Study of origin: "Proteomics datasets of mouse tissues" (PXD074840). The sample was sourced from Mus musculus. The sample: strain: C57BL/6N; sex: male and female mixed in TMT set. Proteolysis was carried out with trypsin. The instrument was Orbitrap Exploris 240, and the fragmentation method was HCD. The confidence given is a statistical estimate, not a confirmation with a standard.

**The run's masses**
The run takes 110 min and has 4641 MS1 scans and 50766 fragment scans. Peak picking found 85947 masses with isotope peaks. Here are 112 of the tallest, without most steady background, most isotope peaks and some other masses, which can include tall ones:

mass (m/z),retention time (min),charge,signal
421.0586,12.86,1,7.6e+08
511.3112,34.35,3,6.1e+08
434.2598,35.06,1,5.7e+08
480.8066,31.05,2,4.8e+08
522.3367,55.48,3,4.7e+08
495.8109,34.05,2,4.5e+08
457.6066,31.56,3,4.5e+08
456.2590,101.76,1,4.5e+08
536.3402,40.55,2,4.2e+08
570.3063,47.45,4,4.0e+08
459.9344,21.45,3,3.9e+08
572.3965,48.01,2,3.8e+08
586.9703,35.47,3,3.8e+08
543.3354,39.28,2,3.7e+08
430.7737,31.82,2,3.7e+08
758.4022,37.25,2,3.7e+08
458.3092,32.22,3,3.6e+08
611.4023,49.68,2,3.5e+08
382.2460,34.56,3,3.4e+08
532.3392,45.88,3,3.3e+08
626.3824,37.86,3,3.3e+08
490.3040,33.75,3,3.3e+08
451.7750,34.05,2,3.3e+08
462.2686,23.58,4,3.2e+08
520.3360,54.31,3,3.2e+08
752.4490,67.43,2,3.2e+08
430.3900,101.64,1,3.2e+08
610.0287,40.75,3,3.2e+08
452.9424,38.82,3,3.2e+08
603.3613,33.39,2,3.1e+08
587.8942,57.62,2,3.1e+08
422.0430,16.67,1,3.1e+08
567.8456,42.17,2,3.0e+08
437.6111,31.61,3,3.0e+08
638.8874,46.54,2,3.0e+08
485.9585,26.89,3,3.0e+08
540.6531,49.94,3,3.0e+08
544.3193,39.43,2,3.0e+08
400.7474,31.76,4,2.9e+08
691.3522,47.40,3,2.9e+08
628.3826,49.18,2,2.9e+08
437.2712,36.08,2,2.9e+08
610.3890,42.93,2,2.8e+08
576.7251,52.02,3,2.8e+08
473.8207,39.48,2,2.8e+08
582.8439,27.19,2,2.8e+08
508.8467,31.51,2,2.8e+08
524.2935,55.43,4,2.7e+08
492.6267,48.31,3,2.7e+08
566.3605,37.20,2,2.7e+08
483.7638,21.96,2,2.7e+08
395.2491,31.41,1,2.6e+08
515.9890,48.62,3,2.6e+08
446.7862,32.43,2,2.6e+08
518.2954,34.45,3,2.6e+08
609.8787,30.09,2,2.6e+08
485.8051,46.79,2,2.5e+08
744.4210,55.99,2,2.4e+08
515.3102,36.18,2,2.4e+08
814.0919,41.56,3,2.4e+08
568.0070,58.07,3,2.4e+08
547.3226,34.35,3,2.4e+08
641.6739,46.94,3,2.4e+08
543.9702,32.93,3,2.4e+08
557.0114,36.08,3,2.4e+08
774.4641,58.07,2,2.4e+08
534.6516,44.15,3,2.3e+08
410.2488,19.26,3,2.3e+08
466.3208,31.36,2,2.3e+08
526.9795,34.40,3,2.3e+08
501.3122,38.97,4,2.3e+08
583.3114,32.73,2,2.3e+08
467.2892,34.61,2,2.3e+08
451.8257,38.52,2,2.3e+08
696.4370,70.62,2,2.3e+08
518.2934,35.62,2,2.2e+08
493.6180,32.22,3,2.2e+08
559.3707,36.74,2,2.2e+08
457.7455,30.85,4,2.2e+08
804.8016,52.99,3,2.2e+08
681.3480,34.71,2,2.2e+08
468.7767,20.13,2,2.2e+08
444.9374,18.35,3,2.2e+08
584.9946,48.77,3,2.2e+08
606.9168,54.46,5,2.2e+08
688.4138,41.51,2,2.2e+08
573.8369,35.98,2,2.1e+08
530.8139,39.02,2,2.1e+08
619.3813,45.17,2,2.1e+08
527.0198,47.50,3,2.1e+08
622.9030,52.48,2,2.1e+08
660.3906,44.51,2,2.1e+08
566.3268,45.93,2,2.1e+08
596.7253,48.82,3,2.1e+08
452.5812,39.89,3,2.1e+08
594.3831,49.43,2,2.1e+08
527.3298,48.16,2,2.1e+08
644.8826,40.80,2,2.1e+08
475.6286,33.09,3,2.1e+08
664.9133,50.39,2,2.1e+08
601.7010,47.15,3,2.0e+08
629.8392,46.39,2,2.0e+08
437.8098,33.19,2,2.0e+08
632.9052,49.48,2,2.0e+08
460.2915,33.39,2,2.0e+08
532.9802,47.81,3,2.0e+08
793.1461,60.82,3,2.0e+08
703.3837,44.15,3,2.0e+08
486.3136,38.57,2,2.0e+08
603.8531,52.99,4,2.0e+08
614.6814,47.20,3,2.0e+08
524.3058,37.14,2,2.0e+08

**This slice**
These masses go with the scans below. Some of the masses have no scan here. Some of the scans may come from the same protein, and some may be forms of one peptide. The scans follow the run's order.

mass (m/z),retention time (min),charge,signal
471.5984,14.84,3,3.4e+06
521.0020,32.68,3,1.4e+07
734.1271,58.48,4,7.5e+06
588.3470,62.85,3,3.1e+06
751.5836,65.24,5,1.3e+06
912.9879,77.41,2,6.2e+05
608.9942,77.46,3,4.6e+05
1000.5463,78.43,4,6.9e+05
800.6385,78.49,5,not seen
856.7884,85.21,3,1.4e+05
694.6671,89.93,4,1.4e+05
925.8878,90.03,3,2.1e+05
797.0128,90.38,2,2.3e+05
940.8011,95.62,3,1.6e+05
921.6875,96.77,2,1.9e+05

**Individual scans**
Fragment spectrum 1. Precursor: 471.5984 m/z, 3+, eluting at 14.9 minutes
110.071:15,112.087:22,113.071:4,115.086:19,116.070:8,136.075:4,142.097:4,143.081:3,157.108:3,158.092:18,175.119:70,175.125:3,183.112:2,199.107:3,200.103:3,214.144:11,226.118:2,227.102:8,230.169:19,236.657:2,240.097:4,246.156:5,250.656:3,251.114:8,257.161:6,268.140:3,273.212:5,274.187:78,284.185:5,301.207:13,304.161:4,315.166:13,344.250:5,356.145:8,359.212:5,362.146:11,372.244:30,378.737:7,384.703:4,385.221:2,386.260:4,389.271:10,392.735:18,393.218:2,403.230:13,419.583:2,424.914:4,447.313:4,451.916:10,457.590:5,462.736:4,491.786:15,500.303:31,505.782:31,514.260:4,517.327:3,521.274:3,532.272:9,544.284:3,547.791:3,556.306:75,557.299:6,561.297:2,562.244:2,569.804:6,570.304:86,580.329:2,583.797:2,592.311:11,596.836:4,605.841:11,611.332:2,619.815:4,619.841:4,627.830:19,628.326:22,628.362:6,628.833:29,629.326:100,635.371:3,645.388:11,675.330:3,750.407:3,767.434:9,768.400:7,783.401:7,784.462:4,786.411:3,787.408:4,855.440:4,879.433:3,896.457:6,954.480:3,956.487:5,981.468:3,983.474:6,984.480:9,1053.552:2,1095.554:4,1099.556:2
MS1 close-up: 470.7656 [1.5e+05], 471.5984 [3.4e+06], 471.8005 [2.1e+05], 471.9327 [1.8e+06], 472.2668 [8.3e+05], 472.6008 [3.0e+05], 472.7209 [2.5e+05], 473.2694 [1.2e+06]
Annotated peaks: 175.119 y1 +R; 274.187 y2 +V; 403.230 y3 +E; 532.272 y4 +E; 629.326 y5 +P; 315.166 y5++; 393.218 y6++ +R; 521.274 y8++ +QQ; 301.207 b1 +[TMT6plex]-A; 372.244 b2 +A; 500.303 b3 +Q; 628.362 b4 +Q; 784.462 b5 +R; 392.735 b5++; 505.782 b7++ +PE; 570.304 b8++ +E; 619.841 b9++ +V; 157.108 y1-H2O; 158.092 y1-NH3; 257.161 y2-NH3; 385.221 y3-H2O; 514.260 y4-H2O; 768.400 y6-NH3; 384.703 y6-NH3++; 896.457 y7-NH3; 1095.554 y9-NH3; 547.791 y9-H2O++; 611.332 b4-NH3; 767.434 b5-NH3; 561.297 b8-H2O++; 273.212 a1; 344.250 a2; 199.107 internal-PE-CO; 200.103 internal-AQ; 227.102 internal-PE; 356.145 internal-PEE; 112.087 imm R-NH3; 230.169 tag ion
Candidates, best first: {"[TMT6plex]-AAQQRPEEVR": "very strong, 99%"}

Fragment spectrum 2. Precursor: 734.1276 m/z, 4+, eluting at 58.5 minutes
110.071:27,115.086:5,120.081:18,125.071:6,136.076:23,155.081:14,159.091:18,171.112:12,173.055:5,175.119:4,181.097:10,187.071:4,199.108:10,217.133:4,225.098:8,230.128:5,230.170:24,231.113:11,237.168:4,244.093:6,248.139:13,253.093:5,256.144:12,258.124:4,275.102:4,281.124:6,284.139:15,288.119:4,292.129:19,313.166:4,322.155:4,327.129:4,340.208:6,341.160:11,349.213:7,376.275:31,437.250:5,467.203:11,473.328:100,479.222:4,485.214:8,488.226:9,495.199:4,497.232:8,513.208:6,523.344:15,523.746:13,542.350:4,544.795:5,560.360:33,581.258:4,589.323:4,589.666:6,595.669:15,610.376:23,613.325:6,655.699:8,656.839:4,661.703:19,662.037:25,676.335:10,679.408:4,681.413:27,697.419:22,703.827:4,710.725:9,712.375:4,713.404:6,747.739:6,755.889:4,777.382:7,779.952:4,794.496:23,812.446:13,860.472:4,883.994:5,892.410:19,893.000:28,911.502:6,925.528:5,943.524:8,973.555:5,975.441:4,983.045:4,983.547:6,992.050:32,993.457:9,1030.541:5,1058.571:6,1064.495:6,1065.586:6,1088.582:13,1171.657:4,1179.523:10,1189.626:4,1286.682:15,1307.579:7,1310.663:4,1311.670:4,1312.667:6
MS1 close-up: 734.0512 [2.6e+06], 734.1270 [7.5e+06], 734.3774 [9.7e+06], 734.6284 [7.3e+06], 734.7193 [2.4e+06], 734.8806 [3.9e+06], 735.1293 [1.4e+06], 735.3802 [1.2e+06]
Annotated peaks: 376.275 y1 +K[TMT6plex]; 473.328 y2 +P; 237.168 y2++; 560.360 y3 +S; 697.419 y4 +H; 349.213 y4++; 812.446 y5 +D; 925.528 y6 +I; 779.952 y9++ +K[TMT6plex]EF; 893.000 y11++ +PE; 595.669 y11+++; 943.524 y12++ +T; 992.050 y13++ +P; 661.703 y13+++; 1065.586 y14++ +F; 710.725 y14+++; 173.055 b2 +GD; 327.129 b4 +GP; 513.208 b5 +W; 542.350 y3-H2O; 679.408 y4-H2O; 340.208 y4-H2O++; 883.994 y11-H2O++; 983.045 y13-H2O++; 495.199 b5-H2O; 485.214 a5; 155.081 internal-GP; 171.112 internal-PT-CO; 181.097 internal-PT-H2O; 199.108 internal-PT; 225.098 internal-HS; 253.093 internal-DH; 256.144 internal-PW-CO; 284.139 internal-PW; 292.129 internal-YQ; 341.160 internal-GPW; 713.404 internal-PEK[TMT6plex]E; 860.472 internal-PEK[TMT6plex]EF; 911.502 internal-PTPEK[TMT6plex]E; 973.555 internal-PEK[TMT6plex]EFI; 110.071 imm H; 120.081 imm F; 136.076 imm Y; 159.091 imm W; 230.170 tag ion; 662.037 y13+++ 13C; 983.547 y13-H2O++ 13C
Candidates, best first: {"GDGPWYQFPTPEK[TMT6plex]EFIDHSPK[TMT6plex]": "very strong, 99%"}

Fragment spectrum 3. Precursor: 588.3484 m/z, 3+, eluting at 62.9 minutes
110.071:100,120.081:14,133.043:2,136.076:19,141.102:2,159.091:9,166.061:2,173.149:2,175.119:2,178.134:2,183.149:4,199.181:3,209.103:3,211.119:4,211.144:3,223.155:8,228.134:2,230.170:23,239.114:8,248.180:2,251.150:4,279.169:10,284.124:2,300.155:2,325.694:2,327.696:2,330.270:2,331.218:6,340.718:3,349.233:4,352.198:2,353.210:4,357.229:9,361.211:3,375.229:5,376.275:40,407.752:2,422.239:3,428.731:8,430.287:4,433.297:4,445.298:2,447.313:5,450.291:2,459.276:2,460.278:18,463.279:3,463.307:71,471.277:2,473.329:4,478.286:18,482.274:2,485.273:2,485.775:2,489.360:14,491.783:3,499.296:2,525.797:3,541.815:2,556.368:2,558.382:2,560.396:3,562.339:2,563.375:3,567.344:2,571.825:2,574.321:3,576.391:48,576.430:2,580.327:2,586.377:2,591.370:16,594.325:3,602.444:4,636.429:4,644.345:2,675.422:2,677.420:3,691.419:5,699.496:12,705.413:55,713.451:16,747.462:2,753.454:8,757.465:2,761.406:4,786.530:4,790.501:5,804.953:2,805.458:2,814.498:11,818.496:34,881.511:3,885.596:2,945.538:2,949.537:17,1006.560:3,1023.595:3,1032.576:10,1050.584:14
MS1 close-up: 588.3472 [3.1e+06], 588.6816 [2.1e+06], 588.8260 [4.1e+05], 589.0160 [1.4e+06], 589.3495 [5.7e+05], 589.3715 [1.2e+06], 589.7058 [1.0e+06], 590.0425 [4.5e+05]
Annotated peaks: 376.275 y1 +K[TMT6plex]; 463.307 y2 +S; 576.391 y3 +I; 713.451 y4 +H; 357.229 y4++; 814.498 y5 +T; 407.752 y5++; 945.538 y6 +M; 331.218 b1 +[TMT6plex]-T; 478.286 b2 +F; 591.370 b3 +I; 705.413 b4 +N; 818.496 b5 +L; 949.537 b6 +M; 1050.584 b7 +T; 594.325 b8++ +H; 445.298 y2-H2O; 558.382 y3-H2O; 460.278 b2-H2O; 1032.576 b7-H2O; 450.291 a2; 563.375 a3; 677.420 a4; 790.501 a5; 211.119 internal-TH-CO; 223.155 internal-HI-CO; 228.134 internal-IN; 239.114 internal-TH; 251.150 internal-HI; 352.198 internal-THI; 110.071 imm H; 120.081 imm F; 230.170 tag ion
Candidates, best first: {"[TMT6plex]-TFINLMTHISK[TMT6plex]": "very strong, 99%"}

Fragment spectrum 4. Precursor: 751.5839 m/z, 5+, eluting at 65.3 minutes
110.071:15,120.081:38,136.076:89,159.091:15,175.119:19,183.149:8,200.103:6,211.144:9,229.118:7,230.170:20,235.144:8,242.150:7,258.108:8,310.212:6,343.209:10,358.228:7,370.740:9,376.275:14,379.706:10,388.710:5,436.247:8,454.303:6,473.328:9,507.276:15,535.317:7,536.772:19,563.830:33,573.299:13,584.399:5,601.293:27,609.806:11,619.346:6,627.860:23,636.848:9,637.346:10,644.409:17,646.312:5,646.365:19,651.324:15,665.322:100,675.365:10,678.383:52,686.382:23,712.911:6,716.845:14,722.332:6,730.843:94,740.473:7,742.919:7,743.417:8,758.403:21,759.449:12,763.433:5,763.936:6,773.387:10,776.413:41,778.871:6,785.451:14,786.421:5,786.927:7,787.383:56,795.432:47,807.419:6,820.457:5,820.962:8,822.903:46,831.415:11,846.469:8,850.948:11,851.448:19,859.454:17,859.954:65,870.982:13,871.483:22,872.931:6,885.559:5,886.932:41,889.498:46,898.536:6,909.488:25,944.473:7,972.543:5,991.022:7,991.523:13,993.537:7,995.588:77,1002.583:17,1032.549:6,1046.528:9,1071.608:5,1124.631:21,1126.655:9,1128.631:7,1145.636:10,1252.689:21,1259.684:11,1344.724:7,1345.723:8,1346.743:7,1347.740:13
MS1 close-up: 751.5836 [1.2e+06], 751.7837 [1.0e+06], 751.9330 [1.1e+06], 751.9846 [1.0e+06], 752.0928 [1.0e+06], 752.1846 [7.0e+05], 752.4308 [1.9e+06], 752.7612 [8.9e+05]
Annotated peaks: 175.119 y1 +R; 740.473 y4 +AHK[TMT6plex]; 370.740 y4++; 1126.655 y8; 563.830 y8++; 627.860 y9++ +Q; 678.383 y10++ +T; 795.432 y12++ +SF; 859.954 y13++ +E; 909.488 y14++ +V; 991.022 y15++ +Y; 851.448 y20+++; 807.419 b6; 944.473 b7 +H; 536.772 b8++ +Q; 601.293 b9++ +E; 665.322 b10++ +Q; 730.843 b11++ +M; 787.383 b12++ +L; 822.903 b13++ +A; 886.932 b14++ +Q; 619.346 y9-NH3++; 742.919 y11-H2O++; 786.421 y12-H2O++; 786.927 y12-NH3++; 850.948 y13-H2O++; 1046.528 y16-NH3++; 722.332 b11-NH3++; 778.871 b12-NH3++; 200.103 internal-AQ; 229.118 internal-VE; 258.108 internal-QE; 110.071 imm H; 120.081 imm F; 136.076 imm Y; 230.170 tag ion; 743.417 y11-H2O++ 13C; 991.523 y15++ 13C
Candidates, best first: {"[TMT6plex]-AYAANSHQEQMLAQYVESFTQGSIEAHK[TMT6plex]R at M+1": "very strong, 99%"}

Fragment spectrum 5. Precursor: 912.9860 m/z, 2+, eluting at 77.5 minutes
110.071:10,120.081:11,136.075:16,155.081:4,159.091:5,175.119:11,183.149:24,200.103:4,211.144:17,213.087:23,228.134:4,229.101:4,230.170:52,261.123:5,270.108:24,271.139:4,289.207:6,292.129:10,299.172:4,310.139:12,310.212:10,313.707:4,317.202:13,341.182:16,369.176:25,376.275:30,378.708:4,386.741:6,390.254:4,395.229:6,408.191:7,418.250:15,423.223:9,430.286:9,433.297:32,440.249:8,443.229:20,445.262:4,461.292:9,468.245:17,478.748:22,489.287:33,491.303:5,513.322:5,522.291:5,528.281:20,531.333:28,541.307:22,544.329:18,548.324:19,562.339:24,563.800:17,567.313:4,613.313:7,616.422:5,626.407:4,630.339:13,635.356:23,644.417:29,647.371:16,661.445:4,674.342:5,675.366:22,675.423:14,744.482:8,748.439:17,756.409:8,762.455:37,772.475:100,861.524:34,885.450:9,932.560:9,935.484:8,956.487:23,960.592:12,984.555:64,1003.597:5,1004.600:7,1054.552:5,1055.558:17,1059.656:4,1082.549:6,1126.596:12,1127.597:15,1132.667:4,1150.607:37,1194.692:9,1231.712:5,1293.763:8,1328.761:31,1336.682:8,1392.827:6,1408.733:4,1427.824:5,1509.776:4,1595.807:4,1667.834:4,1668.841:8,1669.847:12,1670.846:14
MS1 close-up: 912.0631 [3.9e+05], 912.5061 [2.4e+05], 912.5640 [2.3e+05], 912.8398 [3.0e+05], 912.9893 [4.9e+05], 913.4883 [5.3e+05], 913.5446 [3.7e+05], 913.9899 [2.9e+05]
Annotated peaks: 175.119 y1 +R; 630.339 y5; 1150.607 y9; 1336.682 y10 +W; 317.202 b1 +[TMT6plex]-S; 418.250 b2 +T; 489.287 b3 +A; 675.366 b4 +W; 935.484 b6 +PY; 1082.549 b7 +F; 613.313 y5-NH3; 289.207 a1; 390.254 a2; 461.292 a3; 647.371 a4; 1054.552 a7; 120.081 imm F; 136.075 imm Y; 159.091 imm W; 230.170 tag ion
Candidates, best first: {"[TMT6plex]-STAWPYFLPMLNR": "very strong, 99%"}

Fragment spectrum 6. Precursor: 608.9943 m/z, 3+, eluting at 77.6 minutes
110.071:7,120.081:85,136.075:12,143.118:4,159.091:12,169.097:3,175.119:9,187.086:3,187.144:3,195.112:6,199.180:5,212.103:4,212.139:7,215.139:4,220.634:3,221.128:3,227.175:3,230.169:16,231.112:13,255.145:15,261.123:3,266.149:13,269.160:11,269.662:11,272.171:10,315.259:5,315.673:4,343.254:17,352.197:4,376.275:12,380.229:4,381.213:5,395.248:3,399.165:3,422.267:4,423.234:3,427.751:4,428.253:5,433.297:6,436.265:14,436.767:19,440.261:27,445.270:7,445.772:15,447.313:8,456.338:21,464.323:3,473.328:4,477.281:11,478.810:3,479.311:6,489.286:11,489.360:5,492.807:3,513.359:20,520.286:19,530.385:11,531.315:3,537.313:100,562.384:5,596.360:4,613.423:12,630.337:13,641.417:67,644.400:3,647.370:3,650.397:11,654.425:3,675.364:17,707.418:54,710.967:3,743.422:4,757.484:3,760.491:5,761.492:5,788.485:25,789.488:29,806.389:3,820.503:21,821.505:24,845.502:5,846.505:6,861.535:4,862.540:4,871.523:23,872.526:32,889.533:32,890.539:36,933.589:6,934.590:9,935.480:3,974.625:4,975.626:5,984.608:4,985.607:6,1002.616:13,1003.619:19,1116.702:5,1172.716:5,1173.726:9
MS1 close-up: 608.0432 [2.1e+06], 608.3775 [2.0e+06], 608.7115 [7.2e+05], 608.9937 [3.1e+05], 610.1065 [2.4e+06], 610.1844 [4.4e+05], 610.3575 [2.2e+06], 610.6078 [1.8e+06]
Same neutral mass as scan 5, in a different charge state and at about the same time. Shared peaks include that scan's b3, b4, b6, y1 and y5.
Annotated peaks: 175.119 y1 +R; 630.337 y5; 315.673 y5++; 743.422 y6 +L; 489.286 b3 +[TMT6plex]-STA; 675.364 b4 +W; 935.480 b6 +PY; 647.370 a4; 120.081 imm F; 136.075 imm Y; 159.091 imm W; 230.169 tag ion
Candidates, best first: {"[TMT6plex]-STAWPYFLPMLNR": "strong, 90%"}
Probably mixed in: [TMT6plex]-LLGQFTLIGIPPAPR, charge 3, m/z 608.04; its peaks: 272.171 y2; 440.261 y4; 456.338 b2; 513.359 b3; 537.313 y5; 641.417 b4; 650.397 y6; 707.418 y7; 788.485 b5; 820.503 y8; 889.533 b6; 933.589 y9; 1002.616 b7; 1172.716 b9

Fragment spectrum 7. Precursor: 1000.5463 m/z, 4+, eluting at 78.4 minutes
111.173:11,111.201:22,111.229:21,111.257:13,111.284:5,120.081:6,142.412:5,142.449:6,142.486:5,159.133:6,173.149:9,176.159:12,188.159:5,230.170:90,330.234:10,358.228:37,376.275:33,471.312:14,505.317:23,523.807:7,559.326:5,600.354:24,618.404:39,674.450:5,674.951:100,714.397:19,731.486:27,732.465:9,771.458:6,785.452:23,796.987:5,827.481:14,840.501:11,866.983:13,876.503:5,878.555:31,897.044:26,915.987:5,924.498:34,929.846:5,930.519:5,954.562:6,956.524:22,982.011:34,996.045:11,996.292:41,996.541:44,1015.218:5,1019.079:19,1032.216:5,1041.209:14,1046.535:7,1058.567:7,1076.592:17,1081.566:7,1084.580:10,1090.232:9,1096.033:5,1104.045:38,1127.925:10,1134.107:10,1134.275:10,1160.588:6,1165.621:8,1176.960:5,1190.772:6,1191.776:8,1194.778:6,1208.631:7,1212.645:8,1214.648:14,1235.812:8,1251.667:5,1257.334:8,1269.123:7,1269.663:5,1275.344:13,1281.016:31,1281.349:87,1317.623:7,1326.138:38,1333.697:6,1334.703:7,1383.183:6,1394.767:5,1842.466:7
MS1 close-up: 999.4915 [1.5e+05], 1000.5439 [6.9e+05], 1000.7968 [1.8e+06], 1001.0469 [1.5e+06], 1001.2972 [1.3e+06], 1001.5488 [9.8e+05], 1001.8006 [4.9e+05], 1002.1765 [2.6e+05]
Annotated peaks: 376.275 y1 +K[TMT6plex]; 505.317 y2 +E; 618.404 y3 +L; 731.486 y4 +L; 878.555 y5 +F; 1235.812 y6 +K[TMT6plex]; 674.951 y7++ +I; 732.465 y8++ +D; 796.987 y9++ +E; 840.501 y10++ +S; 897.044 y11++ +I; 954.562 y12++ +D; 1019.079 y13++ +E; 1076.592 y14++ +D; 1134.107 y15++ +D; 929.846 y17+++ +K[TMT6plex]Y; 1015.218 y19+++ +QQ; 1176.960 y23+++; 1214.648 y24+++ +L; 358.228 b1 +[TMT6plex]-Q; 471.312 b2 +L; 600.354 b3 +E; 714.397 b4 +N; 827.481 b5 +L; 956.524 b6 +E; 1084.580 b7 +Q; 1212.645 b8 +Q; 785.452 b9++ +K[TMT6plex]; 866.983 b10++ +Y; 924.498 b11++ +D; 982.011 b12++ +D; 1046.535 b13++ +E; 1104.045 b14++ +D; 1160.588 b15++ +I; 1326.138 b18++ +SED; 1041.209 b20+++ +IK[TMT6plex]; 1090.232 b21+++ +F; 1127.925 b22+++ +L; 1165.621 b23+++ +L; 1208.631 b24+++ +E; 915.987 b11-NH3++; 1317.623 b18-NH3++; 330.234 a1; 996.045 p-H2O++++; 996.292 p-NH3++++; 120.081 imm F; 230.170 tag ion; 996.541 p-NH3++++ 13C
Candidates, best first: {"[TMT6plex]-QLENLEQQK[TMT6plex]YDDEDISEDIK[TMT6plex]FLLEK[TMT6plex]": "very strong, 99%"}

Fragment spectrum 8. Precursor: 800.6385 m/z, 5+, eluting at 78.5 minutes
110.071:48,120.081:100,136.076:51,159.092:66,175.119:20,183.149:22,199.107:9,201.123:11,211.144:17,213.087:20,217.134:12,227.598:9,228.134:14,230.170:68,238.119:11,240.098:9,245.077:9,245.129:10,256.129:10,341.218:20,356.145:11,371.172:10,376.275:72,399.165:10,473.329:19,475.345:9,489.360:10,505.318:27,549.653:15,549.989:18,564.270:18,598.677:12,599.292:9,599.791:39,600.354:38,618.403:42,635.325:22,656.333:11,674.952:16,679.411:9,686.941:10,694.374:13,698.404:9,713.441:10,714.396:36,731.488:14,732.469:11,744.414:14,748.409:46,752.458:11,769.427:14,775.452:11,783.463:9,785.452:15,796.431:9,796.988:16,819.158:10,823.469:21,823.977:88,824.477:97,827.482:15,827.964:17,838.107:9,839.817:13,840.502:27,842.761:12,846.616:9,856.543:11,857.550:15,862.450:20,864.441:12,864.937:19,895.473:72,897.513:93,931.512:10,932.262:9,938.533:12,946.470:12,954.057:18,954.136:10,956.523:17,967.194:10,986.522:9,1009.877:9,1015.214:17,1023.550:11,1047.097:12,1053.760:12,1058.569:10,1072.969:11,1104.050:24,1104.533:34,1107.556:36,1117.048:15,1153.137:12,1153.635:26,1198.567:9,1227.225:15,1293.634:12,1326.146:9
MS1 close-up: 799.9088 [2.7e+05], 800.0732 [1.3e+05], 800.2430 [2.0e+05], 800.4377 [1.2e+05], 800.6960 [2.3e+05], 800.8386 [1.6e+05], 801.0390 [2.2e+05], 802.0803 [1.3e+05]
The same neutral mass as scan 7, at another charge and at about the same time. Recurring here: that scan's y2, y3, y4, y7++, y8++, y9++, y10++ and y19+++.
Annotated peaks: 376.275 y1 +K[TMT6plex]; 505.318 y2 +E; 618.403 y3 +L; 731.488 y4 +L; 674.952 y7++ +IK[TMT6plex]F; 732.469 y8++ +D; 796.988 y9++ +E; 840.502 y10++ +S; 1015.214 y19+++; 600.354 b3 +[TMT6plex]-QLE; 714.396 b4 +N; 827.482 b5 +L; 956.523 b6 +E; 785.452 b9++ +QQK[TMT6plex]; 1104.050 b14++; 1326.146 b18++; 120.081 imm F; 136.076 imm Y; 230.170 tag ion
Candidates, best first: {"[TMT6plex]-QLENLEQQK[TMT6plex]YDDEDISEDIK[TMT6plex]FLLEK[TMT6plex]": "very strong, 99%"}

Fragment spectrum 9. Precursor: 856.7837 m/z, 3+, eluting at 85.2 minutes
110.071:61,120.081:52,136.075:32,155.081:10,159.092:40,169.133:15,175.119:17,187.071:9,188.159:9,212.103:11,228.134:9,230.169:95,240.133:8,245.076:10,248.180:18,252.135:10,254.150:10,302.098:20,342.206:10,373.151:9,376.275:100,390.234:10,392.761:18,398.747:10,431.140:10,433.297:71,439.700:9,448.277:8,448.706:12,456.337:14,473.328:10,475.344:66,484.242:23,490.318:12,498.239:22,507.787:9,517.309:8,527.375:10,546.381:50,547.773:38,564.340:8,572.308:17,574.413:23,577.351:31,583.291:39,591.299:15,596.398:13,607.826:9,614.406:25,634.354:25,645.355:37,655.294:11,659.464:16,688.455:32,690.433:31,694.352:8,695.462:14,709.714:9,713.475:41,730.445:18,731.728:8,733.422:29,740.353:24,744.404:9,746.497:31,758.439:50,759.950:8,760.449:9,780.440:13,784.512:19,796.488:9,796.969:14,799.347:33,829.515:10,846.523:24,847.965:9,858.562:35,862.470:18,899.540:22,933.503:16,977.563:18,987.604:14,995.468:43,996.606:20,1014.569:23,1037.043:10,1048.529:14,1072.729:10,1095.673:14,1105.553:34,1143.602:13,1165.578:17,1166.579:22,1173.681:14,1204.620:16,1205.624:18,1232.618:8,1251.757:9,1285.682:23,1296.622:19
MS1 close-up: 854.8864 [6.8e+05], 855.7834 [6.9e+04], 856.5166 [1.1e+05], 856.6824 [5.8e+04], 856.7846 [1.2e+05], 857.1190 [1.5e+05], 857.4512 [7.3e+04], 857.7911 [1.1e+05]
Annotated peaks: 376.275 y1 +K[TMT6plex]; 490.318 y2 +N; 577.351 y3 +S; 690.433 y4 +L; 846.523 y6 +GV; 977.563 y7 +M; 448.277 b2 +[TMT6plex]-FA; 634.354 b3 +W; 733.422 b4 +V; 862.470 b5 +E; 933.503 b6 +A; 1048.529 b7 +D; 1105.553 b8 +G; 1204.620 b9 +V; 120.081 imm F; 159.092 imm W; 230.169 tag ion; 1205.624 b9 13C
Candidates, best first: {"[TMT6plex]-FAWVEADGVNC[Carbamidomethyl]IMGVLSNK[TMT6plex]": "very strong, 99%"}

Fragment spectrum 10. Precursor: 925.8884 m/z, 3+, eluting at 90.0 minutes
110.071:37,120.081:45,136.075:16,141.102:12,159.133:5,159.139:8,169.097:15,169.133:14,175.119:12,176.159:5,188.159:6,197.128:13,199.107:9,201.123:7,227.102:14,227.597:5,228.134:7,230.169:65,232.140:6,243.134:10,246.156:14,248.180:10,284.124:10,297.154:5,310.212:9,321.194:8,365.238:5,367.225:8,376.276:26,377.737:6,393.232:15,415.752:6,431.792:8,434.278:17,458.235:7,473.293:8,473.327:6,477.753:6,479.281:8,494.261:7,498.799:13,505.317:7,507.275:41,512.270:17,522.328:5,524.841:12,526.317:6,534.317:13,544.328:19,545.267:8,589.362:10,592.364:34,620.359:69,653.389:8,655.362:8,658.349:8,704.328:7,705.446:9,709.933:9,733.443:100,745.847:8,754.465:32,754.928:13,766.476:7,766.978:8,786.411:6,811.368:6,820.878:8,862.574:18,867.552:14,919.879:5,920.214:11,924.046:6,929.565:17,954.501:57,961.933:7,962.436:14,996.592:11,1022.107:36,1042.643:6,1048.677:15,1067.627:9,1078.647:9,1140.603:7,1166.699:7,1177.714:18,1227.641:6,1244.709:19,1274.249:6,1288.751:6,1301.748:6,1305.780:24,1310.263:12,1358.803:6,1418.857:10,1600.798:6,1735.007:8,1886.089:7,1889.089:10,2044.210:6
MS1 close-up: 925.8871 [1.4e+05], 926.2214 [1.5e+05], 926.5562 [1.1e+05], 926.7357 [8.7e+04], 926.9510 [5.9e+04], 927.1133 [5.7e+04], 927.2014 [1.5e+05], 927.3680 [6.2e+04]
Annotated peaks: 376.276 y1 +K[TMT6plex]; 505.317 y2 +E; 862.574 y3 +K[TMT6plex]; 431.792 y3++; 1048.677 y5 +SV; 524.841 y5++; 1177.714 y6 +E; 589.362 y6++; 1305.780 y7 +Q; 653.389 y7++; 1418.857 y8 +L; 709.933 y8++; 766.476 y9++ +I; 924.046 y12++ +LSD; 1022.107 y14++ +PV; 1078.647 y15++ +I; 393.232 b1 +[TMT6plex]-Y; 507.275 b2 +N; 620.359 b3 +I; 733.443 b4 +I; 929.565 b6 +PV; 1042.643 b7 +L; 1244.709 b9 +SD; 1288.751 y7-NH3; 365.238 a1; 479.281 a2; 592.364 a3; 705.446 a4; 919.879 p-H2O+++; 920.214 p-NH3+++; 169.133 internal-PV-CO; 197.128 internal-PV; 201.123 internal-LS; 228.134 internal-NI; 310.212 internal-IPV; 512.270 internal-PVLSD; 136.075 imm Y; 230.169 tag ion; 766.978 y9++ 13C
Candidates, best first: {"[TMT6plex]-YNIIPVLSDILQESVK[TMT6plex]EK[TMT6plex]": "very strong, 99%"}

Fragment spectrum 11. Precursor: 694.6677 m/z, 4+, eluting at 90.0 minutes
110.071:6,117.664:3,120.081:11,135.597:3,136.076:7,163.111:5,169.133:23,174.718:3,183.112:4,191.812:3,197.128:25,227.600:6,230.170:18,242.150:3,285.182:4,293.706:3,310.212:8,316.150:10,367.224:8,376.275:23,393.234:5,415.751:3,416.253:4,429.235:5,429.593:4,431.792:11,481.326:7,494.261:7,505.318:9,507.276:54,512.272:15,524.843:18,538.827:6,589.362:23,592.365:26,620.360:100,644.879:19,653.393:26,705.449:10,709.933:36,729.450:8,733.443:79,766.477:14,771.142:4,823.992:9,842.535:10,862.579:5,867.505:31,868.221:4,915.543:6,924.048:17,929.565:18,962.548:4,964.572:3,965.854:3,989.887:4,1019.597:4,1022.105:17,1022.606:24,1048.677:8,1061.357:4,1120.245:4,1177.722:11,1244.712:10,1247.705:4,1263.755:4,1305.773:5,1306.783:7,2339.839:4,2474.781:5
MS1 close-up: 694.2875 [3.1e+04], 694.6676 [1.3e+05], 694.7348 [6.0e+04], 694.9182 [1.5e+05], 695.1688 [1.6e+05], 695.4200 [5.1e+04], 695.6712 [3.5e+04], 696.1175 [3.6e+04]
The same neutral mass as scan 10, in a different charge state and at about the same time. Recurring here: that scan's y6, y6++, y7, y7++, y8++, y9++, y12++ and y14++.
Annotated peaks: 376.275 y1 +K[TMT6plex]; 505.318 y2 +E; 862.579 y3 +K[TMT6plex]; 431.792 y3++; 481.326 y4++ +V; 1048.677 y5 +S; 524.843 y5++; 1177.722 y6 +E; 589.362 y6++; 1305.773 y7 +Q; 653.393 y7++; 709.933 y8++ +L; 766.477 y9++ +I; 823.992 y10++ +D; 867.505 y11++ +S; 924.048 y12++ +L; 1022.105 y14++ +PV; 393.234 b1 +[TMT6plex]-Y; 507.276 b2 +N; 620.360 b3 +I; 733.443 b4 +I; 929.565 b6 +PV; 1244.712 b9 +LSD; 644.879 y7-NH3++; 915.543 y12-NH3++; 964.572 y13-H2O++; 592.365 a3; 705.449 a4; 169.133 internal-PV-CO; 197.128 internal-PV; 242.150 internal-LQ; 310.212 internal-IPV; 316.150 internal-LSD; 429.235 internal-LSDI; 512.272 internal-PVLSD; 136.076 imm Y; 230.170 tag ion; 1022.606 y14++ 13C; 1306.783 y7 13C
Candidates, best first: {"[TMT6plex]-YNIIPVLSDILQESVK[TMT6plex]EK[TMT6plex]": "very strong, 99%"}

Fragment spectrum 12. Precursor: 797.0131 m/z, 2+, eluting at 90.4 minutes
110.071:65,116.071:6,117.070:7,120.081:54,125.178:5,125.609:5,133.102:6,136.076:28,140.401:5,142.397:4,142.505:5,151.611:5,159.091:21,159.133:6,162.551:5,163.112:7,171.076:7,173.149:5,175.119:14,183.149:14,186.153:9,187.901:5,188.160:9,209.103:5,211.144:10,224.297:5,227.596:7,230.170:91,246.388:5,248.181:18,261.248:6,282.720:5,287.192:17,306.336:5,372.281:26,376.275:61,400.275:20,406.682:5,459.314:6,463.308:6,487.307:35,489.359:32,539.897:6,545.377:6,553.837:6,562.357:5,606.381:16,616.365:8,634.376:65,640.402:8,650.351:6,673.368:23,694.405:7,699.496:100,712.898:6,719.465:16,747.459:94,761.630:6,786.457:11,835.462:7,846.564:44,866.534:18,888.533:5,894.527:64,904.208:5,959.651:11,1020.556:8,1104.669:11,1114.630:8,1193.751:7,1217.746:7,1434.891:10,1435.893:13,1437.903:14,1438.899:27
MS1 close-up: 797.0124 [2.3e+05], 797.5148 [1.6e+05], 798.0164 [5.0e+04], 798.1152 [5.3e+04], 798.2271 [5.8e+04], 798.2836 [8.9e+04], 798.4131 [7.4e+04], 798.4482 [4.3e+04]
Annotated peaks: 376.275 y1 +K[TMT6plex]; 489.359 y2 +L; 699.496 y4 +PL; 846.564 y5 +F; 959.651 y6 +L; 1193.751 y8 +SF; 287.192 b1 +[TMT6plex]-G; 400.275 b2 +L; 487.307 b3 +S; 634.376 b4 +F; 747.459 b5 +L; 894.527 b6 +F; 1104.669 b8 +PL; 1217.746 b9 +L; 616.365 b4-H2O; 372.281 a2; 459.314 a3; 606.381 a4; 719.465 a5; 866.534 a6; 183.149 internal-PL-CO; 211.144 internal-PL; 120.081 imm F; 230.170 tag ion
Candidates, best first: {"[TMT6plex]-GLSFLFPLLK[TMT6plex]": "very strong, 99%"}

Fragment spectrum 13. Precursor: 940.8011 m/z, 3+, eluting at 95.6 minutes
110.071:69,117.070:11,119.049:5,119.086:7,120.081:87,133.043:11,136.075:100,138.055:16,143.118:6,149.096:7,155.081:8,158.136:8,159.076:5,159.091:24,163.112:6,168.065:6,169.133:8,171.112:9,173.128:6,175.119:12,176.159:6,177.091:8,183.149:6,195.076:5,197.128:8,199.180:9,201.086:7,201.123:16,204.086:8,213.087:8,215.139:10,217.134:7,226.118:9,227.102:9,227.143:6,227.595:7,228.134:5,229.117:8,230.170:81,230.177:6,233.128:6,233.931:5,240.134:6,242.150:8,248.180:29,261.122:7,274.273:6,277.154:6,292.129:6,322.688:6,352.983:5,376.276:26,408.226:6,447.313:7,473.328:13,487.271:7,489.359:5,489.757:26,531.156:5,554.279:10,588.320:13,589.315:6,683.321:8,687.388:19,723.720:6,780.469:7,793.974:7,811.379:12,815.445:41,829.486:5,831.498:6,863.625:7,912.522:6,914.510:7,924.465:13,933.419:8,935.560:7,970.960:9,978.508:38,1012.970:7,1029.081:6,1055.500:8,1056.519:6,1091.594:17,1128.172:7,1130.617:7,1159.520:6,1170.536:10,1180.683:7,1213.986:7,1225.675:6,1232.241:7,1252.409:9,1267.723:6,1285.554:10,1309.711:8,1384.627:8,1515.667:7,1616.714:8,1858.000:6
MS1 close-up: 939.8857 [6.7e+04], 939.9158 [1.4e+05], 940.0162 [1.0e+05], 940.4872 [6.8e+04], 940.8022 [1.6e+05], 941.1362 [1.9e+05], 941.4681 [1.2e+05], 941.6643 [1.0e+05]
Annotated peaks: 175.119 y1 +R; 554.279 y4 +NHQ; 683.321 y5 +E; 811.379 y6 +Q; 924.465 y7 +L; 1055.500 y8 +M; 1170.536 y9 +D; 1285.554 y10 +D; 1384.627 y11 +V; 1515.667 y12 +M; 1616.714 y13 +T; 487.271 b2 +[TMT6plex]-EQ; 588.320 b3 +T; 687.388 b4 +V; 815.445 b5 +Q; 978.508 b6 +Y; 1091.594 b7 +I; 110.071 imm H; 136.075 imm Y; 230.170 tag ion
Candidates, best first: {"[TMT6plex]-EQTVQYILTMVDDMLQENHQR": "very strong, 99%"}

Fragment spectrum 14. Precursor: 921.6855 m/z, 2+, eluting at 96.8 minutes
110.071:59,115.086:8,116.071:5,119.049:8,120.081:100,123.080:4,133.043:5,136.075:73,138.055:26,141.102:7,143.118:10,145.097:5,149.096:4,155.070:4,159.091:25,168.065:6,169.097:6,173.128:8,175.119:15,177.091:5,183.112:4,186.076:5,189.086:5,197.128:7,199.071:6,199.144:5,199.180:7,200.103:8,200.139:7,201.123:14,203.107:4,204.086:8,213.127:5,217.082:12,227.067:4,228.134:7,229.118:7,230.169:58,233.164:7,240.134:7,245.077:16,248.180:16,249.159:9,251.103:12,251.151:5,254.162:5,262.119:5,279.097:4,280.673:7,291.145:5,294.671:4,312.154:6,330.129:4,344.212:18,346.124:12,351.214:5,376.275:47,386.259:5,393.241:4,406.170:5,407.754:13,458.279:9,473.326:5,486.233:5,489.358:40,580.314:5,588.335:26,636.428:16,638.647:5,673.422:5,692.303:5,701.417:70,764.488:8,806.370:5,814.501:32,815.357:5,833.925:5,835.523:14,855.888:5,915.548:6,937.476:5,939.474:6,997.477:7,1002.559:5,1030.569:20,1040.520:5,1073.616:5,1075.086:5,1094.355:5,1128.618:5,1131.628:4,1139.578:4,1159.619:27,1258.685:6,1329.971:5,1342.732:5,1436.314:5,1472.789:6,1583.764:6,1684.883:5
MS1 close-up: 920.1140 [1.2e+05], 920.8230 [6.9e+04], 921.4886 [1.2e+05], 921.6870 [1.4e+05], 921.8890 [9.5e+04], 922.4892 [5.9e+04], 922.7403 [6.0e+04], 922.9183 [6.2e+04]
Annotated peaks: no ion series assigned
Candidates, best first: not identified

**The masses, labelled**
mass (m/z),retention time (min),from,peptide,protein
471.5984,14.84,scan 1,[TMT6plex]-AAQQRPEEVR,Dpp3
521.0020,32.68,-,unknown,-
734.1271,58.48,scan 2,GDGPWYQFPTPEK[TMT6plex]EFIDHSPK[TMT6plex],Ndufb5
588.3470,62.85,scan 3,[TMT6plex]-TFINLMTHISK[TMT6plex],Atp6v1h
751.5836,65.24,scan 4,[TMT6plex]-AYAANSHQEQMLAQYVESFTQGSIEAHK[TMT6plex]R at M+1,Dpp3
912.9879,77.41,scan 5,[TMT6plex]-STAWPYFLPMLNR,Atp6v1h
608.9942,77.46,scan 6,[TMT6plex]-STAWPYFLPMLNR,Atp6v1h
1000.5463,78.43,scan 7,[TMT6plex]-QLENLEQQK[TMT6plex]YDDEDISEDIK[TMT6plex]FLLEK[TMT6plex],Atp6v1h
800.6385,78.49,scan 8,[TMT6plex]-QLENLEQQK[TMT6plex]YDDEDISEDIK[TMT6plex]FLLEK[TMT6plex],Atp6v1h
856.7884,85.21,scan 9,[TMT6plex]-FAWVEADGVNC[Carbamidomethyl]IMGVLSNK[TMT6plex],Atp6v1h
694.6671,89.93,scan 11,[TMT6plex]-YNIIPVLSDILQESVK[TMT6plex]EK[TMT6plex],Atp6v1h
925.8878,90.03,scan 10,[TMT6plex]-YNIIPVLSDILQESVK[TMT6plex]EK[TMT6plex],Atp6v1h
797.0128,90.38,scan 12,[TMT6plex]-GLSFLFPLLK[TMT6plex],Eif4g2
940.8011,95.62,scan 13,[TMT6plex]-EQTVQYILTMVDDMLQENHQR,Atp6v1h
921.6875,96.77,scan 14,unknown,-

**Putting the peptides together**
- Scans 1 and 4: 2 peptides of Dipeptidyl peptidase 3 (Dpp3, Q99KK7). These scans cover residues 132-141 and 267-295 of its 738 residues.
- Scans 3, 5, 6, 7, 8, 9, 10, 11 and 13: 6 peptides of V-type proton ATPase subunit H (Atp6v1h, Q8BVE3). These scans cover residues 76-107, 120-132, 216-234, 263-280 and 317-341 of its 483 residues.